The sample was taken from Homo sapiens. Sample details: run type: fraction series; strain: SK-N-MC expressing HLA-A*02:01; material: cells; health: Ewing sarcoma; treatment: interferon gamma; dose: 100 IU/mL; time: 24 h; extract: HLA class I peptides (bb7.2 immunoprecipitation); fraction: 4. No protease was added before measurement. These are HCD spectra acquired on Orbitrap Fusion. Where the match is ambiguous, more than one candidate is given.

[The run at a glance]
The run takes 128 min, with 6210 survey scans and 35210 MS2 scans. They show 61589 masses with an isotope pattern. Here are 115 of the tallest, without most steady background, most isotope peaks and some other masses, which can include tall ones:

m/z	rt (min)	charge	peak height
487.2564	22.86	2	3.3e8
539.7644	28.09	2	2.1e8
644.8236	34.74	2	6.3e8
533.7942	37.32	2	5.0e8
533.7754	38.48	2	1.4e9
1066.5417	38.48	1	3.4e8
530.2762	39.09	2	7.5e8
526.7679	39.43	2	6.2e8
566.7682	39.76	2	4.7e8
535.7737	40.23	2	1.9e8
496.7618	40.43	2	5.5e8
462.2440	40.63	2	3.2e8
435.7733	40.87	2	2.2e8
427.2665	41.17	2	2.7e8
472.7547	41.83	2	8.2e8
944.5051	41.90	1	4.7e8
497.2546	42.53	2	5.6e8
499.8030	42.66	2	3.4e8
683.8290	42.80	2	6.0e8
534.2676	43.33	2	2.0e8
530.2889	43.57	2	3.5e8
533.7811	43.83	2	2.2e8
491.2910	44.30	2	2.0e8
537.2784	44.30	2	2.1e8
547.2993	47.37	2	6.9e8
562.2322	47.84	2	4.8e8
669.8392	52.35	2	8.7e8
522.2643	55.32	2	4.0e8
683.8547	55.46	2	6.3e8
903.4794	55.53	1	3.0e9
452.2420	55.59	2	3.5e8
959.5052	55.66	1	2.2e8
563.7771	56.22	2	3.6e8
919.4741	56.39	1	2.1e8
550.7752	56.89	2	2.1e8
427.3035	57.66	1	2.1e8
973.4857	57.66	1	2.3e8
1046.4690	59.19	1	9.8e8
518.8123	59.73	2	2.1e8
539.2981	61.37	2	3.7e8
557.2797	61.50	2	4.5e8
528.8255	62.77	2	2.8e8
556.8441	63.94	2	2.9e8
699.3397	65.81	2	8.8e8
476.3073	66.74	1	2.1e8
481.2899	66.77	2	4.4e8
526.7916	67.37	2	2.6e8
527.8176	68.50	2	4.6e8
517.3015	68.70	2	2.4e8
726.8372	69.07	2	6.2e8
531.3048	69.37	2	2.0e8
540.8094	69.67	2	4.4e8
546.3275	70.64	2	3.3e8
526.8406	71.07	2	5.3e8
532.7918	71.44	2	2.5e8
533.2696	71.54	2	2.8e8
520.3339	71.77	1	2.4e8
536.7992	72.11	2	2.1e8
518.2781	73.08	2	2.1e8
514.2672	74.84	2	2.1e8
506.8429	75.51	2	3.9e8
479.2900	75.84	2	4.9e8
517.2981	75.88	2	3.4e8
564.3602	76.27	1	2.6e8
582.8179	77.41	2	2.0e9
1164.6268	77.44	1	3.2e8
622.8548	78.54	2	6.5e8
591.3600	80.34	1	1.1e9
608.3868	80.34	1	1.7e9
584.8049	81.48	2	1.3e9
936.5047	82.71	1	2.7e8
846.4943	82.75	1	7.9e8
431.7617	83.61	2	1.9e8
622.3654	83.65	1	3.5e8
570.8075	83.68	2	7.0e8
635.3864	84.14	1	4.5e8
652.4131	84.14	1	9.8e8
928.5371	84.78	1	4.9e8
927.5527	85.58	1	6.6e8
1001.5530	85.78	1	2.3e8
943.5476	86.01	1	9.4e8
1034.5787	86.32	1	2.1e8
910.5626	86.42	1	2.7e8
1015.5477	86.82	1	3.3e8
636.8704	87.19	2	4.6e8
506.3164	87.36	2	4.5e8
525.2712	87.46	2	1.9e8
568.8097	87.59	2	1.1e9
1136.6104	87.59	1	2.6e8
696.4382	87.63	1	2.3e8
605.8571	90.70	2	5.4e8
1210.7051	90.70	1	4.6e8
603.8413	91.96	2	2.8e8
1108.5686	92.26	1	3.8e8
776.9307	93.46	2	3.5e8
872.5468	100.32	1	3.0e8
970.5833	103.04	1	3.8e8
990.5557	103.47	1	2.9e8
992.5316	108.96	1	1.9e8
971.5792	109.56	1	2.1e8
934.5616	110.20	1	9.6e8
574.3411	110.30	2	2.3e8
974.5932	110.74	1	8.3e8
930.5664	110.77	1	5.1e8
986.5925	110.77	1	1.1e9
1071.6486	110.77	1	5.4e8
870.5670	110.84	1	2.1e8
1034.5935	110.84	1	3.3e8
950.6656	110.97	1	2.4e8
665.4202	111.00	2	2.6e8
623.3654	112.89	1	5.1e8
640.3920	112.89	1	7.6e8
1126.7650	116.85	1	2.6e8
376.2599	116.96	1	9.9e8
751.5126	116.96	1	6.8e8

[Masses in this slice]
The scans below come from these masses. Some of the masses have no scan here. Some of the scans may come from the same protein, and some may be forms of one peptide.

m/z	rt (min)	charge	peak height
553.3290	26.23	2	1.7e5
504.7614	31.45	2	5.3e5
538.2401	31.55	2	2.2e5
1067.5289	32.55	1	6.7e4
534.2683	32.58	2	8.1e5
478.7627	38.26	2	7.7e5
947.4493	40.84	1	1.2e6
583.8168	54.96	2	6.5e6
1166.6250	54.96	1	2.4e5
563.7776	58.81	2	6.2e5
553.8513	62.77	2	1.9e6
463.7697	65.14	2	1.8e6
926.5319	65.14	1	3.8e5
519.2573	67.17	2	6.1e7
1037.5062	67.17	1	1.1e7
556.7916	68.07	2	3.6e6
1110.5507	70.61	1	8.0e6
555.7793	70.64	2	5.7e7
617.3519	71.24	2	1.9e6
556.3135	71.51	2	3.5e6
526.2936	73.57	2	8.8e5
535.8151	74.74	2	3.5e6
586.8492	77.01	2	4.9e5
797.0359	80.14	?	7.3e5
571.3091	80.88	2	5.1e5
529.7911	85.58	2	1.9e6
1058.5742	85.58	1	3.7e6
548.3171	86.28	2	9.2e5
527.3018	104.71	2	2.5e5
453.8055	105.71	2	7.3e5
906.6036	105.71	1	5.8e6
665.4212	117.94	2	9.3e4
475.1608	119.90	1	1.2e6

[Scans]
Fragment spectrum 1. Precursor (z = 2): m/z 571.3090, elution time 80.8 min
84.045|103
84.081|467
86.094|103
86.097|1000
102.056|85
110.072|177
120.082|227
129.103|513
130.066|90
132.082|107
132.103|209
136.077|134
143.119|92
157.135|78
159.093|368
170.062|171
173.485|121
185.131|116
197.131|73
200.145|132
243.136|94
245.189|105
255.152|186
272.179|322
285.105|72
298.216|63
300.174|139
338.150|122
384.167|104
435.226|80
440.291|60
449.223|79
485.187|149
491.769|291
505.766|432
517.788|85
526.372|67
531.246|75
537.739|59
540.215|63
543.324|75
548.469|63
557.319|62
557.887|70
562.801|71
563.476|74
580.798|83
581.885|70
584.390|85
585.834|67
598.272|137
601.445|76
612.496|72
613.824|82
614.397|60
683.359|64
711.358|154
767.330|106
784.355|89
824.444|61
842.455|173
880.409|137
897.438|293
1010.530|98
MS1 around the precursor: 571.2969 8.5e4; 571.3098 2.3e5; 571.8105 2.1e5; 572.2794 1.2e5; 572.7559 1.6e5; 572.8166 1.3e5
Candidates: {"WLAEHM(+15.99)LIL": "75%"}
Fragment matches:
- 86.097: imm(L/I)
- 505.766: b8^2
- 159.093: imm(W)
- 272.179: a2
- 897.438: b7
- 132.103: y1
- 110.072: imm(H)
- 842.455: y7
- 485.187: AEHM(+15.99) internal
- 300.174: b2
- 338.150: AEH internal
- 245.189: y2
- 84.045: imm(E-H2O)
- 1010.530: b8
- 784.355: b6
- 102.056: imm(E)
- 449.223: b7^2
- 562.801: parent-NH3^2
- 824.444: y7-H2O

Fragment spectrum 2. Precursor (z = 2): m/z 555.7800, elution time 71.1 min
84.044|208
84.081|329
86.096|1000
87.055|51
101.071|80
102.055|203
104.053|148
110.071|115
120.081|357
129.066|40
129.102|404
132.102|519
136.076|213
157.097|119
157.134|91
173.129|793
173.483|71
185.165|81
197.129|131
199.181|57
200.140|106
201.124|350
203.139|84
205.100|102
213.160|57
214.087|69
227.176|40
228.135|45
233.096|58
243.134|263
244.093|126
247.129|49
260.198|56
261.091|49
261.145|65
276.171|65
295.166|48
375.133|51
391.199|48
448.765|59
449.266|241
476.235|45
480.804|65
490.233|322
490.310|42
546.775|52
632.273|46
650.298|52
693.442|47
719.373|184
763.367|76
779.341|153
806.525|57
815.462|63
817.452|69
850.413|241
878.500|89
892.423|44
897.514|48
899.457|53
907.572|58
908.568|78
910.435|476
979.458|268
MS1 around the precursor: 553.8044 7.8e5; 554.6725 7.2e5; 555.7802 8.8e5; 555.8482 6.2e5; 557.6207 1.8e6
Candidates: {"SLFKDQMEL": "99%"}
Fragment matches:
- 86.096: imm(L/I)
- 173.129: a2
- 132.102: y1
- 910.435: y7
- 120.081: imm(F)
- 201.124: b2
- 84.081: imm(K-NH3)
- 490.233: b8^2
- 979.458: b8
- 243.134: y2-H2O
- 850.413: b7
- 84.044: imm(E-H2O)
- 102.055: imm(E)
- 719.373: b6
- 104.053: imm(M)
- 244.093: DQ internal
- 101.071: imm(Q)
- 763.367: y6
- 261.145: y2
- 276.171: FK internal
- 233.096: ME-CO internal
- 546.775: parent-H2O^2
- 375.133: DQM internal
- 261.091: ME internal
- 391.199: FKD internal
- 892.423: y7-H2O

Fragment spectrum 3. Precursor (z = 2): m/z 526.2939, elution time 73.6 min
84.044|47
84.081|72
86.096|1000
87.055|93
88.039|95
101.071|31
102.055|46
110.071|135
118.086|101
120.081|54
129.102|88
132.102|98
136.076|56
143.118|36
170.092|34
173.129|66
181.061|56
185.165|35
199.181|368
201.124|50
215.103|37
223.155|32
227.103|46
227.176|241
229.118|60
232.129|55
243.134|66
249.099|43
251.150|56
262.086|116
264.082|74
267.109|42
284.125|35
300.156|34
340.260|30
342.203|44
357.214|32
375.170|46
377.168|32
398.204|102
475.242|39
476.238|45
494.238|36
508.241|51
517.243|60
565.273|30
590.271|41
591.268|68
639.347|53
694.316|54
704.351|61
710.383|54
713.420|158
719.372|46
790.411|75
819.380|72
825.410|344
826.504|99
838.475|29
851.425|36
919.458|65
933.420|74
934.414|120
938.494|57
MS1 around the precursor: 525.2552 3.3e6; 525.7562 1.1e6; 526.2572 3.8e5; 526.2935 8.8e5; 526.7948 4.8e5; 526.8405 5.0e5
Candidates: {"LLDALQHEL": "98%"}
Fragment matches:
- 86.096: imm(L/I)
- 199.181: a2
- 825.410: y7
- 227.176: b2
- 110.071: imm(H)
- 398.204: y3
- 132.102: y1
- 88.039: imm(D)
- 243.134: y2-H2O
- 229.118: LD internal
- 938.494: y8
- 710.383: y6
- 639.347: y5
- 201.124: LD-CO internal
- 84.044: imm(E-H2O)
- 102.055: imm(E)
- 342.203: b3
- 249.099: HE-H2O internal
- 267.109: HE internal
- 300.156: LDA internal
- 101.071: imm(Q)

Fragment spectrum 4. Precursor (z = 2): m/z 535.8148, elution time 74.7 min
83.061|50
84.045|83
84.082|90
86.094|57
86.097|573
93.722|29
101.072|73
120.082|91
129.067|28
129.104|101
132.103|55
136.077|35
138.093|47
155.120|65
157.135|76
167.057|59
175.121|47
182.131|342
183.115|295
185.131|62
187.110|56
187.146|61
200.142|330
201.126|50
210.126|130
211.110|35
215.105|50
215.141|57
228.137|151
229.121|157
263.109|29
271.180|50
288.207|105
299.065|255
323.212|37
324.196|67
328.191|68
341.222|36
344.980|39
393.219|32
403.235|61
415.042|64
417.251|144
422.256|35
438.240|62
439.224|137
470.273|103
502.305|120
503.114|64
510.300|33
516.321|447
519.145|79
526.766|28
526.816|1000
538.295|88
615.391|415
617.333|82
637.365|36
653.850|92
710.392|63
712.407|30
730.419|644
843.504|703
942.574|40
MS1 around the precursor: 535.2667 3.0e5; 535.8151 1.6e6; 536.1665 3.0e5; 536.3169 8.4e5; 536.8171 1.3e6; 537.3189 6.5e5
Candidates: {"QVLDVVERL": "99%"}
Fragment matches:
- 526.816: parent-H2O^2
- 843.504: y7
- 730.419: y6
- 86.097: imm(L/I)
- 516.321: y4
- 615.391: y5
- 200.142: a2
- 229.121: LD internal
- 228.137: b2
- 417.251: y3
- 439.224: b4-NH3
- 210.126: b2-H2O
- 288.207: y2
- 470.273: b8^2
- 538.295: b5-NH3
- 84.045: imm(E-H2O)
- 101.072: a1
- 328.191: VLD internal
- 324.196: b3-NH3
- 438.240: b4-H2O
- 187.110: DV-CO internal
- 132.103: y1
- 271.180: y2-NH3
- 215.105: DV internal
- 201.126: LD-CO internal
- 942.574: y8
- 323.212: b3-H2O
- 637.365: b6-NH3
- 341.222: b3
- 211.110: b2-NH3
- 422.256: y7^2
- 712.407: y6-H2O

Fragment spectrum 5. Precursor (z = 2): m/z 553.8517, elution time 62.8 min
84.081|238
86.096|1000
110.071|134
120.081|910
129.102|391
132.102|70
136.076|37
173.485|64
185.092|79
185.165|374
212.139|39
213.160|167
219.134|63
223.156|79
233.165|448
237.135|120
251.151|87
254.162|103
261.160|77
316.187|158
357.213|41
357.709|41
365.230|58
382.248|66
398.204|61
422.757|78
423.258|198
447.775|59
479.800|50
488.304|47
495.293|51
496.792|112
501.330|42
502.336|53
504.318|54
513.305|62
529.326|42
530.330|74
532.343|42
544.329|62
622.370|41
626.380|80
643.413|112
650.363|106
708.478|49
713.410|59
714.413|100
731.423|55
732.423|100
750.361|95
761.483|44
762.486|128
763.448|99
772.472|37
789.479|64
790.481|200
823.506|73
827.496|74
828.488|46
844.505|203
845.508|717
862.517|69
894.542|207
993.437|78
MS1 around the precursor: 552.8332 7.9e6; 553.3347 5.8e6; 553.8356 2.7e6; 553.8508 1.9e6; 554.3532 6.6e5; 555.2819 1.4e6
Candidates: {"VLADVKVHIL": "99%"}
Fragment matches:
- 86.096: imm(L/I)
- 185.165: a2
- 84.081: imm(K-NH3)
- 894.542: y8
- 844.505: b8-H2O
- 213.160: b2
- 110.071: imm(H)
- 422.757: b8-H2O^2
- 823.506: y7
- 132.102: y1
- 862.517: b8
- 382.248: y3
- 447.775: y8^2
- 365.230: KVH internal
- 504.318: y9^2
- 708.478: y6
- 488.304: b9^2

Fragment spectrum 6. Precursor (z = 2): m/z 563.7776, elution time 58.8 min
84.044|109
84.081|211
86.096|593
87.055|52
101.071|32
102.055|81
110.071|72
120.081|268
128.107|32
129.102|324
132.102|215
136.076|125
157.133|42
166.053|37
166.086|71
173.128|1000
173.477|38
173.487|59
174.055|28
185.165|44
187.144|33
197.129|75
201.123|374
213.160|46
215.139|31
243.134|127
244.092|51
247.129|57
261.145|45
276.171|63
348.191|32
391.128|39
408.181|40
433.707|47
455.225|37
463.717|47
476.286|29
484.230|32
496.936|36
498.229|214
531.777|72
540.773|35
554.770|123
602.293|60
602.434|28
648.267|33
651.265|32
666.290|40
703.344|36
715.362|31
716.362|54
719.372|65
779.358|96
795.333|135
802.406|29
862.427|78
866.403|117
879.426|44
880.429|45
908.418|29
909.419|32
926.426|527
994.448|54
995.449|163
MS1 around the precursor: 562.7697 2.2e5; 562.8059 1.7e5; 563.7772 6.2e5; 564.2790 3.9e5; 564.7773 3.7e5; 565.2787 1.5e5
Against scan 2, the neutral mass is about 16.00 Da heavier. Recurring here: that scan's b2, b6, y1 and y2. Shifted by that mass, divided by the ion's charge: scan 2's b7 to 866.403, b8 to 995.449, b8^2 to 498.229, y6 to 779.358, y7 to 926.426.
Candidates: {"SLFKDQM(+15.99)EL": "99%"}
Fragment matches:
- 173.128: a2
- 86.096: imm(L/I)
- 926.426: y7
- 201.123: b2
- 120.081: imm(F)
- 132.102: y1
- 498.229: b8^2
- 84.081: imm(K-NH3)
- 995.449: b8
- 243.134: y2-H2O
- 554.770: parent-H2O^2
- 866.403: b7
- 84.044: imm(E-H2O)
- 779.358: y6
- 102.055: imm(E)
- 862.427: y7-CH4SO
- 531.777: parent-CH4SO^2
- 719.372: b6
- 276.171: FK internal
- 244.092: DQ internal
- 433.707: b7^2
- 463.717: y7^2
- 261.145: y2
- 408.181: y3
- 391.128: DQM(+15.99) internal
- 101.071: imm(Q)
- 909.419: y7-H2O 13C
- 651.265: y5
- 348.191: b3
- 715.362: y6-CH4SO
- 802.406: b7-CH4SO
- 908.418: y7-H2O
- 476.286: b4

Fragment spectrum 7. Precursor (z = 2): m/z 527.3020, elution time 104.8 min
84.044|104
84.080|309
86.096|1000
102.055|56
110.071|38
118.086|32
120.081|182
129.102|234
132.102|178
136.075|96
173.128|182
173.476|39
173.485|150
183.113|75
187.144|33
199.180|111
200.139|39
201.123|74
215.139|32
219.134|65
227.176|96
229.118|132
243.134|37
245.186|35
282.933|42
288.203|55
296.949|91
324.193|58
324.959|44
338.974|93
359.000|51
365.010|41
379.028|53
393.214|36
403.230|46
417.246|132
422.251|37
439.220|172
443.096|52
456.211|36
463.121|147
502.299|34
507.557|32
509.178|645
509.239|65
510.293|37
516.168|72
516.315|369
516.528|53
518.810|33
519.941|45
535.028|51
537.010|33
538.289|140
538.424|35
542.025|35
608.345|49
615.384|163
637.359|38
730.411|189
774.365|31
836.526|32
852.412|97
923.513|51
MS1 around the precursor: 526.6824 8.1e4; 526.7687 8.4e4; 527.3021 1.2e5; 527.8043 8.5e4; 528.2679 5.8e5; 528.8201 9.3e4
Compared with scan 4, the neutral mass is about 17.03 Da lighter. The peaks in common include scan 4's y1, y2, y3, y4, y5, y6 and y7^2. Shifted by that mass: that scan's b3 to 324.193.
Candidates: {"(-17.03)-QVLDVVERL": "99%"}
Fragment matches:
- 86.096: imm(L/I)
- 516.315: y4
- 730.411: y6
- 132.102: y1
- 439.220: b4
- 615.384: y5
- 538.289: b5
- 417.246: y3
- 84.044: a1
- 183.113: a2
- 324.193: b3
- 102.055: imm(E)
- 288.203: y2
- 637.359: b6
- 422.251: y7^2
- 510.293: a5

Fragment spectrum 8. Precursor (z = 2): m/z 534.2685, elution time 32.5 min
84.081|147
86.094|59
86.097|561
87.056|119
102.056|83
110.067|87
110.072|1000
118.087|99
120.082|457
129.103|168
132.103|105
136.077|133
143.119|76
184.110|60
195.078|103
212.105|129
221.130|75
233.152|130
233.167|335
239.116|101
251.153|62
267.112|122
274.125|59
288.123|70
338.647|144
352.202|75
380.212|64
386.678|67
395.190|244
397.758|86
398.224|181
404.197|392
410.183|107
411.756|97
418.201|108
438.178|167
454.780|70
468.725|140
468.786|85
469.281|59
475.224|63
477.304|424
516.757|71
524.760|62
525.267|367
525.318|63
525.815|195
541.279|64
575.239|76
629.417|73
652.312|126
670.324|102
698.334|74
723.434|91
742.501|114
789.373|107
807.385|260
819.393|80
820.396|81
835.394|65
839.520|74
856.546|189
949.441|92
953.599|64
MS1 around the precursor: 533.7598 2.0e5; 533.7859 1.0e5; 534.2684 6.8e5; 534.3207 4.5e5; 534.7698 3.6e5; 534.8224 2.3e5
Candidates: {"FIHEGNHTL": "99%"}
Fragment matches:
- 110.072: imm(H)
- 86.097: imm(L/I)
- 120.082: imm(F)
- 404.197: y7^2
- 525.267: parent-H2O^2
- 233.167: a2
- 807.385: y7
- 395.190: y7-H2O^2
- 398.224: b3
- 438.178: HEGN internal
- 468.725: b8^2
- 233.152: y2
- 652.312: y6-H2O
- 267.112: HE internal
- 87.056: imm(N)
- 418.201: b7^2
- 789.373: y7-H2O
- 410.183: GNHT internal
- 132.103: y1
- 670.324: y6
- 239.116: HT internal
- 102.056: imm(E)
- 352.202: y3-H2O
- 698.334: b6
- 835.394: b7
- 380.212: b3-H2O
- 541.279: y5
- 251.153: IH internal
Further peaks fit a co-eluting peptide: NPNLRKNVL (2+, m/z 534.32): b2 212.105, y5 629.417, b6 723.434, y6 742.501, y7 856.546, y8 953.599

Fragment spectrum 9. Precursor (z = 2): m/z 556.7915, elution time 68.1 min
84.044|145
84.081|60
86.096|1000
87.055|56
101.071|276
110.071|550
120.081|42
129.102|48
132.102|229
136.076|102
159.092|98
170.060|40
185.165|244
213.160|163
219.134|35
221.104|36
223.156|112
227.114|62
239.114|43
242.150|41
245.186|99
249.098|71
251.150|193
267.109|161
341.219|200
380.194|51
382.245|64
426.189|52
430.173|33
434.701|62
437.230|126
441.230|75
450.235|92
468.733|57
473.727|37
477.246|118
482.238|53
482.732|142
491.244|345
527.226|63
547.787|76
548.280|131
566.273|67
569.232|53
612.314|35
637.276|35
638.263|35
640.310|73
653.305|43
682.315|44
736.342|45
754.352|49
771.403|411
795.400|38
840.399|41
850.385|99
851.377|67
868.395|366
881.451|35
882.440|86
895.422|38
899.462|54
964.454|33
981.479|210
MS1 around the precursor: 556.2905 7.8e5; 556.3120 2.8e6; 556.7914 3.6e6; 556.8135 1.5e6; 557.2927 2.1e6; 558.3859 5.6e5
Candidates: {"WLHESTNLL": "99%"}
Fragment matches:
- 86.096: imm(L/I)
- 110.071: imm(H)
- 868.395: b7
- 491.244: b8^2
- 132.102: y1
- 981.479: b8
- 341.219: y3-H2O
- 251.150: LH internal
- 267.109: HE internal
- 84.044: imm(E-H2O)
- 482.732: b8-NH3^2
- 548.280: parent-NH3^2
- 437.230: b3
- 223.156: LH-CO internal
- 245.186: y2
- 850.385: b7-H2O
- 159.092: imm(W)
- 547.787: parent-H2O^2
- 249.098: HE-H2O internal
- 851.377: b7-NH3
- 566.273: b4
- 434.701: b7^2
- 87.055: imm(N)
- 482.238: b8-H2O^2
- 426.189: b7-NH3^2
- 380.194: LHE internal
- 754.352: b6
- 736.342: b6-H2O
- 653.305: b5
- 239.114: HE-CO internal
- 840.399: a7
- 795.400: y7-H2O
- 964.454: b8-NH3

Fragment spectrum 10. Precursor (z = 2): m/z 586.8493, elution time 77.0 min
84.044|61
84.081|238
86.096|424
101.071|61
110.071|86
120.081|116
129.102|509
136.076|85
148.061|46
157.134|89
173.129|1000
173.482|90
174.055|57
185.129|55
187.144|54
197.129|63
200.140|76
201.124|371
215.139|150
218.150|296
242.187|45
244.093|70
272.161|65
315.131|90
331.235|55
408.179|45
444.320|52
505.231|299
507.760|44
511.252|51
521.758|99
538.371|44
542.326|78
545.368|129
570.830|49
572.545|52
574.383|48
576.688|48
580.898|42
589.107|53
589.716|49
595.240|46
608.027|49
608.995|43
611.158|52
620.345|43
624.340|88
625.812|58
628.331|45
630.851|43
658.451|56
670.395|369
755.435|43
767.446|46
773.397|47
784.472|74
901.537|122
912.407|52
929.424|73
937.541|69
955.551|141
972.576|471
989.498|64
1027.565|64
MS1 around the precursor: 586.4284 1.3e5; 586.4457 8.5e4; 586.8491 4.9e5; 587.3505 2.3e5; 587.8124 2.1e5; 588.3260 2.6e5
Candidates: {"SIADQITLLKA": "99%"}
Fragment matches:
- 173.129: a2
- 972.576: y9
- 86.096: imm(L/I)
- 201.124: b2
- 218.150: y2
- 84.081: imm(K-NH3)
- 215.139: IT internal
- 955.551: b9
- 545.368: y5
- 901.537: y8
- 315.131: ADQ internal
- 157.134: IA-CO internal
- 542.326: b10^2
- 200.140: y2-H2O
- 244.093: DQ internal
- 937.541: b9-H2O
- 272.161: b3
- 197.129: IT-H2O internal
- 101.071: imm(Q)
- 84.044: imm(Q-NH3)
- 658.451: y6
- 331.235: y3
- 185.129: IA internal
- 187.144: IT-CO internal
- 444.320: y4
- 628.331: b6
- 242.187: LK internal

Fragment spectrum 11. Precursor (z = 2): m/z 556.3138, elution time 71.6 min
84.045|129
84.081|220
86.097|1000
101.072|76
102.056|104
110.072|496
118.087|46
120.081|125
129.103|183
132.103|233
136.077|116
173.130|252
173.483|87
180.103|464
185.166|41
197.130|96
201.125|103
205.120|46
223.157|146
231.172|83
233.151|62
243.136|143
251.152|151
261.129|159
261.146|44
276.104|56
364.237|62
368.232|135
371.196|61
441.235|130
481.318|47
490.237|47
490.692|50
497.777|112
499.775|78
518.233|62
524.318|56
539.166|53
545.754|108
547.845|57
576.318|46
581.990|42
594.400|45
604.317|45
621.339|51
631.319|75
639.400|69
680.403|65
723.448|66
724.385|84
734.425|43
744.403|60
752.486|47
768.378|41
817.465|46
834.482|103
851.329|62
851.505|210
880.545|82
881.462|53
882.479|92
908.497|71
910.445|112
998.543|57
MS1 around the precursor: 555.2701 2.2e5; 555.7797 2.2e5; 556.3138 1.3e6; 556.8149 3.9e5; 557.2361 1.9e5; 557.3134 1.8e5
Candidates: {"IM(+15.99)QELLHIV": "99%"}
Fragment matches:
- 86.097: imm(L/I)
- 110.072: imm(H)
- 851.505: y7
- 261.129: b2
- 251.152: LH internal
- 223.157: LH-CO internal
- 243.136: EL internal
- 368.232: y3
- 441.235: b7^2
- 84.045: imm(E-H2O)
- 497.777: b8^2
- 102.056: imm(E)
- 834.482: y7-NH3
- 197.130: b2-CH4SO
- 231.172: y2
- 499.775: y8^2
- 101.072: imm(Q)
- 631.319: b5
- 723.448: y6
- 680.403: b6-CH4SO
- 364.237: LLH internal
- 518.233: b4
- 371.196: QEL internal
- 744.403: b6
- 998.543: y8
- 276.104: M(+15.99)Q internal
- 524.318: parent-CH4SO^2
- 881.462: b7
- 490.237: a4
- 481.318: y4
- 817.465: b7-CH4SO
- 118.087: y1
- 594.400: y5

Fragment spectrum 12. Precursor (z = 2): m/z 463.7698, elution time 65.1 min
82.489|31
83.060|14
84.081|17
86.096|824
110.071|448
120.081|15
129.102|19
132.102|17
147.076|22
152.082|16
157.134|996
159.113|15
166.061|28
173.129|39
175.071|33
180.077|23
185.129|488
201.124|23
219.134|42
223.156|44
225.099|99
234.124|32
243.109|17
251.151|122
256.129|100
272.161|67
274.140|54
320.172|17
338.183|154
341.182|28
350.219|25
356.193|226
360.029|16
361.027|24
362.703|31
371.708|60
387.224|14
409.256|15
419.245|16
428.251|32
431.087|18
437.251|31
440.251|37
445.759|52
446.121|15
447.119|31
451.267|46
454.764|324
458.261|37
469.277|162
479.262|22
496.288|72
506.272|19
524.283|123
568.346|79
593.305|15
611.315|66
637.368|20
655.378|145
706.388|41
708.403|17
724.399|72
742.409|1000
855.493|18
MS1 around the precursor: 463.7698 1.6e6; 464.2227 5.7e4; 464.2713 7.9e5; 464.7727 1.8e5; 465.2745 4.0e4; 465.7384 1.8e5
Candidates: {"ALSSVLHSI": "99%"}
Fragment matches:
- 742.409: y7
- 157.134: a2
- 86.096: imm(L/I)
- 185.129: b2
- 110.071: imm(H)
- 454.764: parent-H2O^2
- 356.193: y3
- 469.277: y4
- 338.183: y3-H2O
- 655.378: y6
- 251.151: LH internal
- 256.129: SSV-H2O internal
- 225.099: HS internal
- 568.346: y5
- 724.399: y7-H2O
- 272.161: b3
- 371.708: y7^2
- 274.140: SSV internal
- 451.267: y4-H2O
- 223.156: LH-CO internal
- 219.134: y2
- 458.261: b5
- 440.251: b5-H2O
- 175.071: SS internal
- 428.251: y8^2
- 362.703: y7-H2O^2
- 437.251: SVLH internal
- 341.182: b4-H2O
- 350.219: VLH internal
- 201.124: y2-H2O
- 147.076: SS-CO internal
- 637.368: y6-H2O
- 855.493: y8
- 132.102: y1
- 708.403: b7
- 419.245: y8-H2O^2
- 387.224: LSSV internal

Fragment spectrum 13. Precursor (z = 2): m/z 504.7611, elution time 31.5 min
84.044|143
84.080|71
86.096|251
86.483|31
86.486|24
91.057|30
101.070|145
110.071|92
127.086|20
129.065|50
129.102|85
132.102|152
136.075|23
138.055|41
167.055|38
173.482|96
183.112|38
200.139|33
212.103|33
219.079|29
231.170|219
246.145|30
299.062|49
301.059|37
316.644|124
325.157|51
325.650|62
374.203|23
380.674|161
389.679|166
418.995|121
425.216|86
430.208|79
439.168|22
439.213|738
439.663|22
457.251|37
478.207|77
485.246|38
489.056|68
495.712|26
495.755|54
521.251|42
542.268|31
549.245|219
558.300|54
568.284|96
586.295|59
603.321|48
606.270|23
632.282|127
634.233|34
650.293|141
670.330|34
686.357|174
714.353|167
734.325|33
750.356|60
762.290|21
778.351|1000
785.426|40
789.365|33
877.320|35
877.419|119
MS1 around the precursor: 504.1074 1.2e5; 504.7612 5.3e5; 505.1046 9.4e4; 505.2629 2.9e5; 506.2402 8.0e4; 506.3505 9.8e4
Candidates: {"RM(+15.99)SSATQVL": "98%"}
Fragment matches:
- 778.351: b7
- 439.213: b8^2
- 86.096: imm(L/I)
- 549.245: b5
- 231.170: y2
- 714.353: b7-CH4SO
- 389.679: b7^2
- 380.674: b7-H2O^2
- 132.102: y1
- 101.070: imm(Q)
- 84.044: imm(Q-NH3)
- 650.293: b6
- 632.282: b6-H2O
- 316.644: b6-H2O^2
- 877.419: b8
- 430.208: b8-H2O^2
- 478.207: b4
- 325.650: b6^2
- 750.356: a7
- 586.295: b6-CH4SO
- 495.755: parent-H2O^2
- 521.251: a5
- 485.246: b5-CH4SO

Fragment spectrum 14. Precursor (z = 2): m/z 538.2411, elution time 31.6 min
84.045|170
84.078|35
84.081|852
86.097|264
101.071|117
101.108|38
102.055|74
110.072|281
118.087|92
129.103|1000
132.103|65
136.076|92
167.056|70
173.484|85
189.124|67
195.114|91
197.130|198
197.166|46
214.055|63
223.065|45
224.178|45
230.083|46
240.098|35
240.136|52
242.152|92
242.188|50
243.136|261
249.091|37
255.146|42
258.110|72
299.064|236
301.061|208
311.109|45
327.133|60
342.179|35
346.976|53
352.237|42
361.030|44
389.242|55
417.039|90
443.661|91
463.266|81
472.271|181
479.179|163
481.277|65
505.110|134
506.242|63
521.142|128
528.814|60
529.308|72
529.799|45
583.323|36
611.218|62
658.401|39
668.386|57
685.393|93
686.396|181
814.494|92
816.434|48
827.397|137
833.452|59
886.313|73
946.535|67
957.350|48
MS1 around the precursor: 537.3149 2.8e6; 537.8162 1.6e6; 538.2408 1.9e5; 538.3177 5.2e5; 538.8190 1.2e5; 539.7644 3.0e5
Candidates: {"TM(+15.99)DEIQSHV": "90%"}
Fragment matches:
- 110.072: imm(H)
- 86.097: imm(L/I)
- 84.045: imm(E-H2O)
- 827.397: y7
- 101.071: imm(Q)
- 118.087: y1
- 102.055: imm(E)
- 506.242: parent-CH4SO^2
- 255.146: y2
- 249.091: b2
- 583.323: y5
- 342.179: y3

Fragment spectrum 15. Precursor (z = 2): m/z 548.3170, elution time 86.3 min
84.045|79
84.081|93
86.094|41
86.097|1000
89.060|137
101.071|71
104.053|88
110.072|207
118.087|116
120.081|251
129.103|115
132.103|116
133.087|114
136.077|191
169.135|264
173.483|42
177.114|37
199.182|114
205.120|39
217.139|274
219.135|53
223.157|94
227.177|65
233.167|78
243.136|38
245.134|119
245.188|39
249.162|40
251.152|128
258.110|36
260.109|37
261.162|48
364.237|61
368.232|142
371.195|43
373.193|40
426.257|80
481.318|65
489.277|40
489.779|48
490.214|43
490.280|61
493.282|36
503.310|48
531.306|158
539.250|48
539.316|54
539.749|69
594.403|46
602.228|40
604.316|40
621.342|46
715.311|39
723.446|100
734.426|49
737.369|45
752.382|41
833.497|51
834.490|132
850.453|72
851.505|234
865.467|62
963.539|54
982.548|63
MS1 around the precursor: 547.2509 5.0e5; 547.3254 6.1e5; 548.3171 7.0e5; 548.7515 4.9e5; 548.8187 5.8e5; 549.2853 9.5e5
Relative to scan 11, this peptide measures about 15.99 Da lighter. The peaks in common include scan 11's y1, y3, y4, y5, y6 and y7. Moved by the same mass, divided by the ion's charge: that scan's b2 to 245.134, b7 to 865.467, b8^2 to 489.779, y8 to 982.548.
Candidates: {"IMQELLHIV": "99%"}
Fragment matches:
- 86.097: imm(L/I)
- 217.139: a2
- 851.505: y7
- 110.072: imm(H)
- 368.232: y3
- 251.152: LH internal
- 245.134: b2
- 118.087: y1
- 199.182: LL-CO internal
- 723.446: y6
- 223.157: LH-CO internal
- 104.053: imm(M)
- 426.257: y7^2
- 84.045: imm(E-H2O)
- 101.071: imm(Q)
- 481.318: y4
- 227.177: LL internal
- 982.548: y8
- 865.467: b7
- 364.237: LLH internal
- 539.316: parent-H2O^2
- 833.497: y7-H2O
- 489.779: b8^2
- 594.403: y5
- 371.195: QEL internal
- 373.193: b3
- 243.136: EL internal
- 260.109: MQ internal
- 493.282: ELLH internal
- 258.110: QE internal

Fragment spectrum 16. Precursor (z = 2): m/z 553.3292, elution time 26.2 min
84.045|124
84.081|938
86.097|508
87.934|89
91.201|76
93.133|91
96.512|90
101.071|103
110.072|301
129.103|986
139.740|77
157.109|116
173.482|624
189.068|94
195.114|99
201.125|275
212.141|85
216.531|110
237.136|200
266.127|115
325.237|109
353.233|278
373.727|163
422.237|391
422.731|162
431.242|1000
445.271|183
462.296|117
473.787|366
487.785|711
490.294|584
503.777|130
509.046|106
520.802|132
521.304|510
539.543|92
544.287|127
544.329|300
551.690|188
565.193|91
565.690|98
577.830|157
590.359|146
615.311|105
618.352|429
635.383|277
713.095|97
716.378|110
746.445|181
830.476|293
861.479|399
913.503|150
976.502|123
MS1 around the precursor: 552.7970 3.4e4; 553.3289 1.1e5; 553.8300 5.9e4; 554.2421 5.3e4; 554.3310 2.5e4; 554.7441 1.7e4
Candidates: {"RPVHQKDIL": "90%"}
Fragment matches:
- 431.242: b7^2
- 84.081: imm(K-NH3)
- 487.785: b8^2
- 490.294: b4
- 86.097: imm(L/I)
- 618.352: b5
- 861.479: b7
- 422.237: b7-H2O^2
- 110.072: imm(H)
- 544.329: parent-H2O^2
- 353.233: b3
- 237.136: b2-NH3
- 746.445: b6
- 373.727: b6^2
- 422.731: b7-NH3^2
- 590.359: a5
- 84.045: imm(Q-NH3)
- 462.296: a4
- 266.127: HQ internal
- 325.237: a3
- 101.071: imm(Q)

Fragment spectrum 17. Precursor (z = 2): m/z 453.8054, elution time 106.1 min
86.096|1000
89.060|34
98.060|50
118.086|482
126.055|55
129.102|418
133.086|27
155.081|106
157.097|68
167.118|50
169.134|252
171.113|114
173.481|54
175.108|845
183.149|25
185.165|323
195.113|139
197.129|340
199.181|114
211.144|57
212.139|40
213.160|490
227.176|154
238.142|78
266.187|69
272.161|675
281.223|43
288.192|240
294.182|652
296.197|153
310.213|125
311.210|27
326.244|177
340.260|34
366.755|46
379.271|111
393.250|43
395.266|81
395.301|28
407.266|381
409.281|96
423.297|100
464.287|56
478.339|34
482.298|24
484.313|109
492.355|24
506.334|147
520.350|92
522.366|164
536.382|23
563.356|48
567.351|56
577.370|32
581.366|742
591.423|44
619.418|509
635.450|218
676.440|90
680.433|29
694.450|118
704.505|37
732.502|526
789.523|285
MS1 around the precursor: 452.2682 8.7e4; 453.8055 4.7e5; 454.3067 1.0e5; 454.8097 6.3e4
Candidates: {"LLIPVVPGV": "95%"}
Fragment matches:
- 86.096: imm(L/I)
- 175.108: y2
- 272.161: y3
- 732.502: b7
- 118.086: y1
- 789.523: b8
- 635.450: b6
- 227.176: b2
- 296.197: PVV internal
- 310.213: IPV internal
- 199.181: a2
- 423.297: LIPV internal
- 409.281: IPVV internal
- 157.097: y2-H2O
- 567.351: y6
- 393.250: PVVP internal
- 704.505: a7
- 340.260: b3
- 680.433: y7
- 536.382: b5

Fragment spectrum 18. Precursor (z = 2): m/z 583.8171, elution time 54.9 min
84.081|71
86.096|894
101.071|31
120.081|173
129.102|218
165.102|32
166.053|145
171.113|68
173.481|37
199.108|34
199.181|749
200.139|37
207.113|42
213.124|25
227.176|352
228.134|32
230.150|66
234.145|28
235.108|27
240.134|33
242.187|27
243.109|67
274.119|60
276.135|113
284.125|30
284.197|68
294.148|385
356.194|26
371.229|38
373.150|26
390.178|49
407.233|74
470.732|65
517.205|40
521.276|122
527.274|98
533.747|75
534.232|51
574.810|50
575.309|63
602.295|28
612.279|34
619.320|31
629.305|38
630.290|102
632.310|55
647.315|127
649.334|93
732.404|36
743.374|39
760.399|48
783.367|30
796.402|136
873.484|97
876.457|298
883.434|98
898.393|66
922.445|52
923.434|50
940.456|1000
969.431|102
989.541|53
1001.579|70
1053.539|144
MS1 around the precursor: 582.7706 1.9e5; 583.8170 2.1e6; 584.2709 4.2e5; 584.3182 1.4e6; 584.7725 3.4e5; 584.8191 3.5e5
Candidates: {"ILGSFQNIKM(+15.99)": "99%"}
Fragment matches:
- 940.456: y8
- 86.096: imm(L/I)
- 199.181: a2
- 294.148: y2
- 227.176: b2
- 876.457: y8-CH4SO
- 120.081: imm(F)
- 166.053: y1
- 1053.539: y9
- 796.402: y6
- 521.276: y4
- 276.135: FQ internal
- 527.274: y9^2
- 883.434: y7
- 873.484: b8
- 649.334: y5
- 407.233: y3
- 84.081: imm(K-NH3)
- 1001.579: b9
- 284.197: b3
- 171.113: LG internal
- 243.109: QN internal
- 230.150: y2-CH4SO
- 470.732: y8^2
- 575.309: parent-H2O^2 13C
- 632.310: y5-NH3
- 989.541: y9-CH4SO
- 922.445: y8-H2O
- 923.434: y8-NH3
- 574.810: parent-H2O^2
- 390.178: FQN internal
- 760.399: b7
- 207.113: SF-CO internal
- 743.374: b7-NH3
- 371.229: b4
- 200.139: NI-CO internal
- 732.404: a7
- 228.134: NI internal
- 101.071: imm(Q)
- 235.108: SF internal
- 242.187: IK internal
- 356.194: QNI internal

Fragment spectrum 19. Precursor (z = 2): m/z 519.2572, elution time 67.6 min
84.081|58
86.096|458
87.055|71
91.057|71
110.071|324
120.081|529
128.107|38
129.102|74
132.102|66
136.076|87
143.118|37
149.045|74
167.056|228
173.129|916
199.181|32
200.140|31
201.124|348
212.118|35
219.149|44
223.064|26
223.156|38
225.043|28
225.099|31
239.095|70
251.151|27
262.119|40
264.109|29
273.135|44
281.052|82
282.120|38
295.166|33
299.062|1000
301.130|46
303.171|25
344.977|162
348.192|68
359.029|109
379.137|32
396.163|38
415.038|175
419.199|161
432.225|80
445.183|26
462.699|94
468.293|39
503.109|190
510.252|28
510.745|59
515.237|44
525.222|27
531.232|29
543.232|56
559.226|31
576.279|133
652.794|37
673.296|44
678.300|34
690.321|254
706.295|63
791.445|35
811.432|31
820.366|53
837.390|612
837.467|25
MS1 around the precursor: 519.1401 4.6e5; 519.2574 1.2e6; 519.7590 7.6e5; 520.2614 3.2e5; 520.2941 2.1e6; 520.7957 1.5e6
Candidates: {"SLFNGSHYL": "99%"}
Fragment matches:
- 173.129: a2
- 837.390: y7
- 120.081: imm(F)
- 86.096: imm(L/I)
- 201.124: b2
- 110.071: imm(H)
- 690.321: y6
- 419.199: y7^2
- 576.279: y5
- 136.076: imm(Y)
- 432.225: y3
- 87.055: imm(N)
- 348.192: b3
- 132.102: y1
- 510.745: parent-NH3^2
- 820.366: y7-NH3
- 301.130: HY internal
- 673.296: y6-NH3
- 273.135: HY-CO internal
- 262.119: FN internal
- 282.120: GSH internal
- 396.163: NGSH internal
- 295.166: y2
- 225.099: SH internal
- 264.109: GSH-H2O internal
- 510.252: parent-H2O^2
- 445.183: GSHY internal

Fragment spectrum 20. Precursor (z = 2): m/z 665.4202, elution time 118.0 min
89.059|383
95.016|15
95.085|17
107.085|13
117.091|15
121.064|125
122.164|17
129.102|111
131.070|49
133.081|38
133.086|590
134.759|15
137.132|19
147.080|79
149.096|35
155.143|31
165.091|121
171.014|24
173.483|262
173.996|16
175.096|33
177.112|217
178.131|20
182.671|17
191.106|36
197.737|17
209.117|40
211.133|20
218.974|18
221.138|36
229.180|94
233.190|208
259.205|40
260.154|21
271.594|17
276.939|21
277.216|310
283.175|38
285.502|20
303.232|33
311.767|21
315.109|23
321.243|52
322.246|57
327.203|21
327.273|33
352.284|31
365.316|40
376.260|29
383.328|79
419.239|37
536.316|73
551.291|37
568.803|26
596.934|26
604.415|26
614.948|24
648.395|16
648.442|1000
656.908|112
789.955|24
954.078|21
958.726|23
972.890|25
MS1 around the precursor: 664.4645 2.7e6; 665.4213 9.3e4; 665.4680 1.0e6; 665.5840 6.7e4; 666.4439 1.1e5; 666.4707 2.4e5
Candidates: unknown

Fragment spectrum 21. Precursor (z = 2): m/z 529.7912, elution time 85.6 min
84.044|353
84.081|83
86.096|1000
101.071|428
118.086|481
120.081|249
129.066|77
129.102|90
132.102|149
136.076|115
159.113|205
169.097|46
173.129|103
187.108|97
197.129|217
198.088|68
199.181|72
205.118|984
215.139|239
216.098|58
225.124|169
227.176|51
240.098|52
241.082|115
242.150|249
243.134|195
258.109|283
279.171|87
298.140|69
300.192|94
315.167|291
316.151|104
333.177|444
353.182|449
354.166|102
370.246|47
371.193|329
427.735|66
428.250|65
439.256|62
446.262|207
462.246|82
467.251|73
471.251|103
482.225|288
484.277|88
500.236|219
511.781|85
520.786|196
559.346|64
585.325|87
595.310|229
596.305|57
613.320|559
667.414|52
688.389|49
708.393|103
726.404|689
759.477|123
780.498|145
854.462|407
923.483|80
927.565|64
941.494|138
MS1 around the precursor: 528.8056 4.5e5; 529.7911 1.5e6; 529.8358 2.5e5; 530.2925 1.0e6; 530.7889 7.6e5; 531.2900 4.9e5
Candidates: {"ELQELIQSV": "99%"}
Fragment matches:
- 86.096: imm(L/I)
- 205.118: y2
- 726.404: b6
- 613.320: b5
- 118.086: y1
- 353.182: b3-H2O
- 333.177: y3
- 101.071: imm(Q)
- 854.462: b7
- 84.044: imm(E-H2O)
- 371.193: b3
- 315.167: y3-H2O
- 482.225: b4-H2O
- 258.109: QE internal
- 242.150: LQ internal
- 215.139: a2
- 595.310: b5-H2O
- 500.236: b4
- 446.262: y4
- 520.786: parent-H2O^2
- 243.134: b2
- 225.124: b2-H2O
- 941.494: b8
- 316.151: y3-NH3
- 708.393: b6-H2O
- 354.166: b3-NH3
- 187.108: y2-H2O
- 484.277: LQEL internal
- 585.325: a5
- 923.483: b8-H2O
- 199.181: LI-CO internal
- 198.088: QS-H2O internal
- 428.250: y4-H2O
- 559.346: y5
- 216.098: QS internal
- 240.098: QE-H2O internal
- 227.176: LI internal
- 688.389: y6

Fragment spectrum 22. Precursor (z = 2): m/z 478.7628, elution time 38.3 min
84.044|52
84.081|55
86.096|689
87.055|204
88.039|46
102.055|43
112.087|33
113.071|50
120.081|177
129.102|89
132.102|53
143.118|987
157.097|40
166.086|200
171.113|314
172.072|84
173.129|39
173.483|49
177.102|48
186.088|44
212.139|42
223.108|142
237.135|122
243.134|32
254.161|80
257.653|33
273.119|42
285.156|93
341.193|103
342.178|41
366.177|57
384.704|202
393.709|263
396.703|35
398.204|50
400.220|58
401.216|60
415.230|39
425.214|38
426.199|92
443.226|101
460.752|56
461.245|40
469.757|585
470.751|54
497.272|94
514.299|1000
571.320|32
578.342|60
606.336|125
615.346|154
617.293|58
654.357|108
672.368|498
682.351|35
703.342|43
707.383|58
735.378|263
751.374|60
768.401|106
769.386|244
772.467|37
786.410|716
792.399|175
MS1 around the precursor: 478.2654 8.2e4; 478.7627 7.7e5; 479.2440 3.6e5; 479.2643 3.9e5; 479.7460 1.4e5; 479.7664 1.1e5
Candidates: {"GLNGTPREL": "99%"}
Fragment matches:
- 514.299: y4
- 143.118: a2
- 786.410: y7
- 86.096: imm(L/I)
- 469.757: parent-H2O^2
- 672.368: y6
- 171.113: b2
- 393.709: y7^2
- 769.386: y7-NH3
- 87.055: imm(N)
- 384.704: y7-H2O^2
- 615.346: y5
- 654.357: y6-H2O
- 768.401: y7-H2O
- 443.226: b5
- 497.272: y4-NH3
- 285.156: b3
- 426.199: b5-NH3
- 172.072: NG internal
- 254.161: PR internal
- 400.220: y3-NH3
- 132.102: y1
- 84.044: imm(E-H2O)
- 102.055: imm(E)
- 273.119: NGT internal
- 342.178: b4
- 415.230: a5
- 425.214: b5-H2O
- 257.653: y4^2
- 112.087: imm(R-NH3)
- 243.134: y2-H2O

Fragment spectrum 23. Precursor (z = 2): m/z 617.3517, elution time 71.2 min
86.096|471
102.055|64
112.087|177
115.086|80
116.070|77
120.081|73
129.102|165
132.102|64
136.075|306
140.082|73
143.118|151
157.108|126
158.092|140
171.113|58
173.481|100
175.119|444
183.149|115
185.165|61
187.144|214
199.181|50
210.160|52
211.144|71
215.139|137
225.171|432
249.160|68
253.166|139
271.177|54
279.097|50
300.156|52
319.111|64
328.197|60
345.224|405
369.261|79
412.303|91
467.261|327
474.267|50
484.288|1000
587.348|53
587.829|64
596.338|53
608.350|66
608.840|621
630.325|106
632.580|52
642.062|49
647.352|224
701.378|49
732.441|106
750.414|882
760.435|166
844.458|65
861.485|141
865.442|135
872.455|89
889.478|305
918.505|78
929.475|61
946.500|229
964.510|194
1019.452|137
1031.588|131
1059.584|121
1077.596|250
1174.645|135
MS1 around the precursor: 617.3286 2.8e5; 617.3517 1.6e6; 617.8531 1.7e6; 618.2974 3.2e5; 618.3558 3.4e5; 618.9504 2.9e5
Candidates: {"RLVDYLEGIR": "99%"}
Fragment matches:
- 484.288: b4
- 750.414: y6
- 608.840: parent-NH3^2
- 86.096: imm(L/I)
- 175.119: y1
- 345.224: y3
- 467.261: b4-NH3
- 136.075: imm(Y)
- 889.478: b7
- 1077.596: y9
- 946.500: b8
- 647.352: b5
- 964.510: y8
- 112.087: imm(R-NH3)
- 760.435: b6
- 143.118: GI-CO internal
- 861.485: a7
- 158.092: y1-NH3
- 253.166: b2-NH3
- 865.442: y7
- 1031.588: a9
- 157.108: y1-H2O
- 1059.584: b9
- 630.325: b5-NH3
- 732.441: a6
- 872.455: b7-NH3
- 369.261: b3
- 918.505: a8
- 608.350: parent-H2O^2
- 102.055: imm(E)
- 929.475: b8-NH3
- 328.197: y3-NH3
- 171.113: GI internal
- 271.177: y2-NH3
- 587.348: y5
- 300.156: LEG internal
- 279.097: DY internal
- 474.267: y4

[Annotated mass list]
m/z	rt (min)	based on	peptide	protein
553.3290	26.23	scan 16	RPVHQKDIL	PMS1
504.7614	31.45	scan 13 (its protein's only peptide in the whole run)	RM(+15.99)SSATQVL	ANKRD42 (rests on one peptide)
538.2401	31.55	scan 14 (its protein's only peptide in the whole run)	TM(+15.99)DEIQSHV	ATP9B (rests on one peptide)
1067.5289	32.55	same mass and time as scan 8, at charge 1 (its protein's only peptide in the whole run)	FIHEGNHTL	RAPGEF3 (rests on one peptide)
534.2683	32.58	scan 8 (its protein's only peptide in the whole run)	FIHEGNHTL	RAPGEF3 (rests on one peptide)
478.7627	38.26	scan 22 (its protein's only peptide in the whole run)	GLNGTPREL	KDM2B (rests on one peptide)
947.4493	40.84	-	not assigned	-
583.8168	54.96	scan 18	ILGSFQNIKM(+15.99)	PNO1
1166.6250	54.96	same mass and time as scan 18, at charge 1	ILGSFQNIKM(+15.99)	PNO1
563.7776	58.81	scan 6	SLFKDQM(+15.99)EL	IPO8
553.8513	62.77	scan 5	VLADVKVHIL	PNO1
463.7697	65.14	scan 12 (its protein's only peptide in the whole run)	ALSSVLHSI	FGD6 (rests on one peptide)
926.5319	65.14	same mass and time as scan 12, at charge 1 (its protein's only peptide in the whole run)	ALSSVLHSI	FGD6 (rests on one peptide)
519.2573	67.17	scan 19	SLFNGSHYL	PMS1
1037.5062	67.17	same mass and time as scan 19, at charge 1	SLFNGSHYL	PMS1
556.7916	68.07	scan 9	WLHESTNLL	FOXN2
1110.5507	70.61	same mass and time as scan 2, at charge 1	SLFKDQMEL	IPO8
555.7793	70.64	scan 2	SLFKDQMEL	IPO8
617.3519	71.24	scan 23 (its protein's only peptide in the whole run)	RLVDYLEGIR	COA7 (rests on one peptide)
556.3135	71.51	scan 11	IM(+15.99)QELLHIV	IPO8
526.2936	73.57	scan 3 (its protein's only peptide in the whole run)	LLDALQHEL	HAUS8 (rests on one peptide)
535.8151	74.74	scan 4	QVLDVVERL	LAMB2
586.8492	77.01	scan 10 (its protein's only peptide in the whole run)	SIADQITLLKA	RARG (rests on one peptide)
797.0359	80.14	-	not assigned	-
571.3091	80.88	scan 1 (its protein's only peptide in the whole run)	WLAEHM(+15.99)LIL (uncertain)	PCK1 (or a close relative), if the peptide is right (rests on one peptide)
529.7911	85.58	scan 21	ELQELIQSV	LAMB2
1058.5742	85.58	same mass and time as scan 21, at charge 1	ELQELIQSV	LAMB2
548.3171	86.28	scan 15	IMQELLHIV	IPO8
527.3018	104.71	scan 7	(-17.03)-QVLDVVERL	LAMB2
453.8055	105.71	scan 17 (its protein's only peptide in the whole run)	LLIPVVPGV	MRM3 (rests on one peptide)
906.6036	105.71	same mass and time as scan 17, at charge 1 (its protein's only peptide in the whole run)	LLIPVVPGV	MRM3 (rests on one peptide)
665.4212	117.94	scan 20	not assigned	-
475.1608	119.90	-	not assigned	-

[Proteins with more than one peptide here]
- Scans 2, 6, 11 and 15: 2 peptides of Importin-8 (IPO8, O15397). These scans cover residues 448-456 and 543-551 of its 1037 residues.
- Scans 4, 7 and 21: 2 peptides of Laminin subunit beta-2 (LAMB2, P55268). These scans cover residues 577-585 and 1511-1519 of its 1798 residues.
- Scans 5 and 18: 2 peptides of RNA-binding protein PNO1 (PNO1, Q9NRX1). These scans cover residues 203-220 of its 252 residues.
- Scans 16 and 19: 2 peptides of PMS1 protein homolog 1 (PMS1, P54277). These scans cover residues 265-273 and 781-789 of its 932 residues.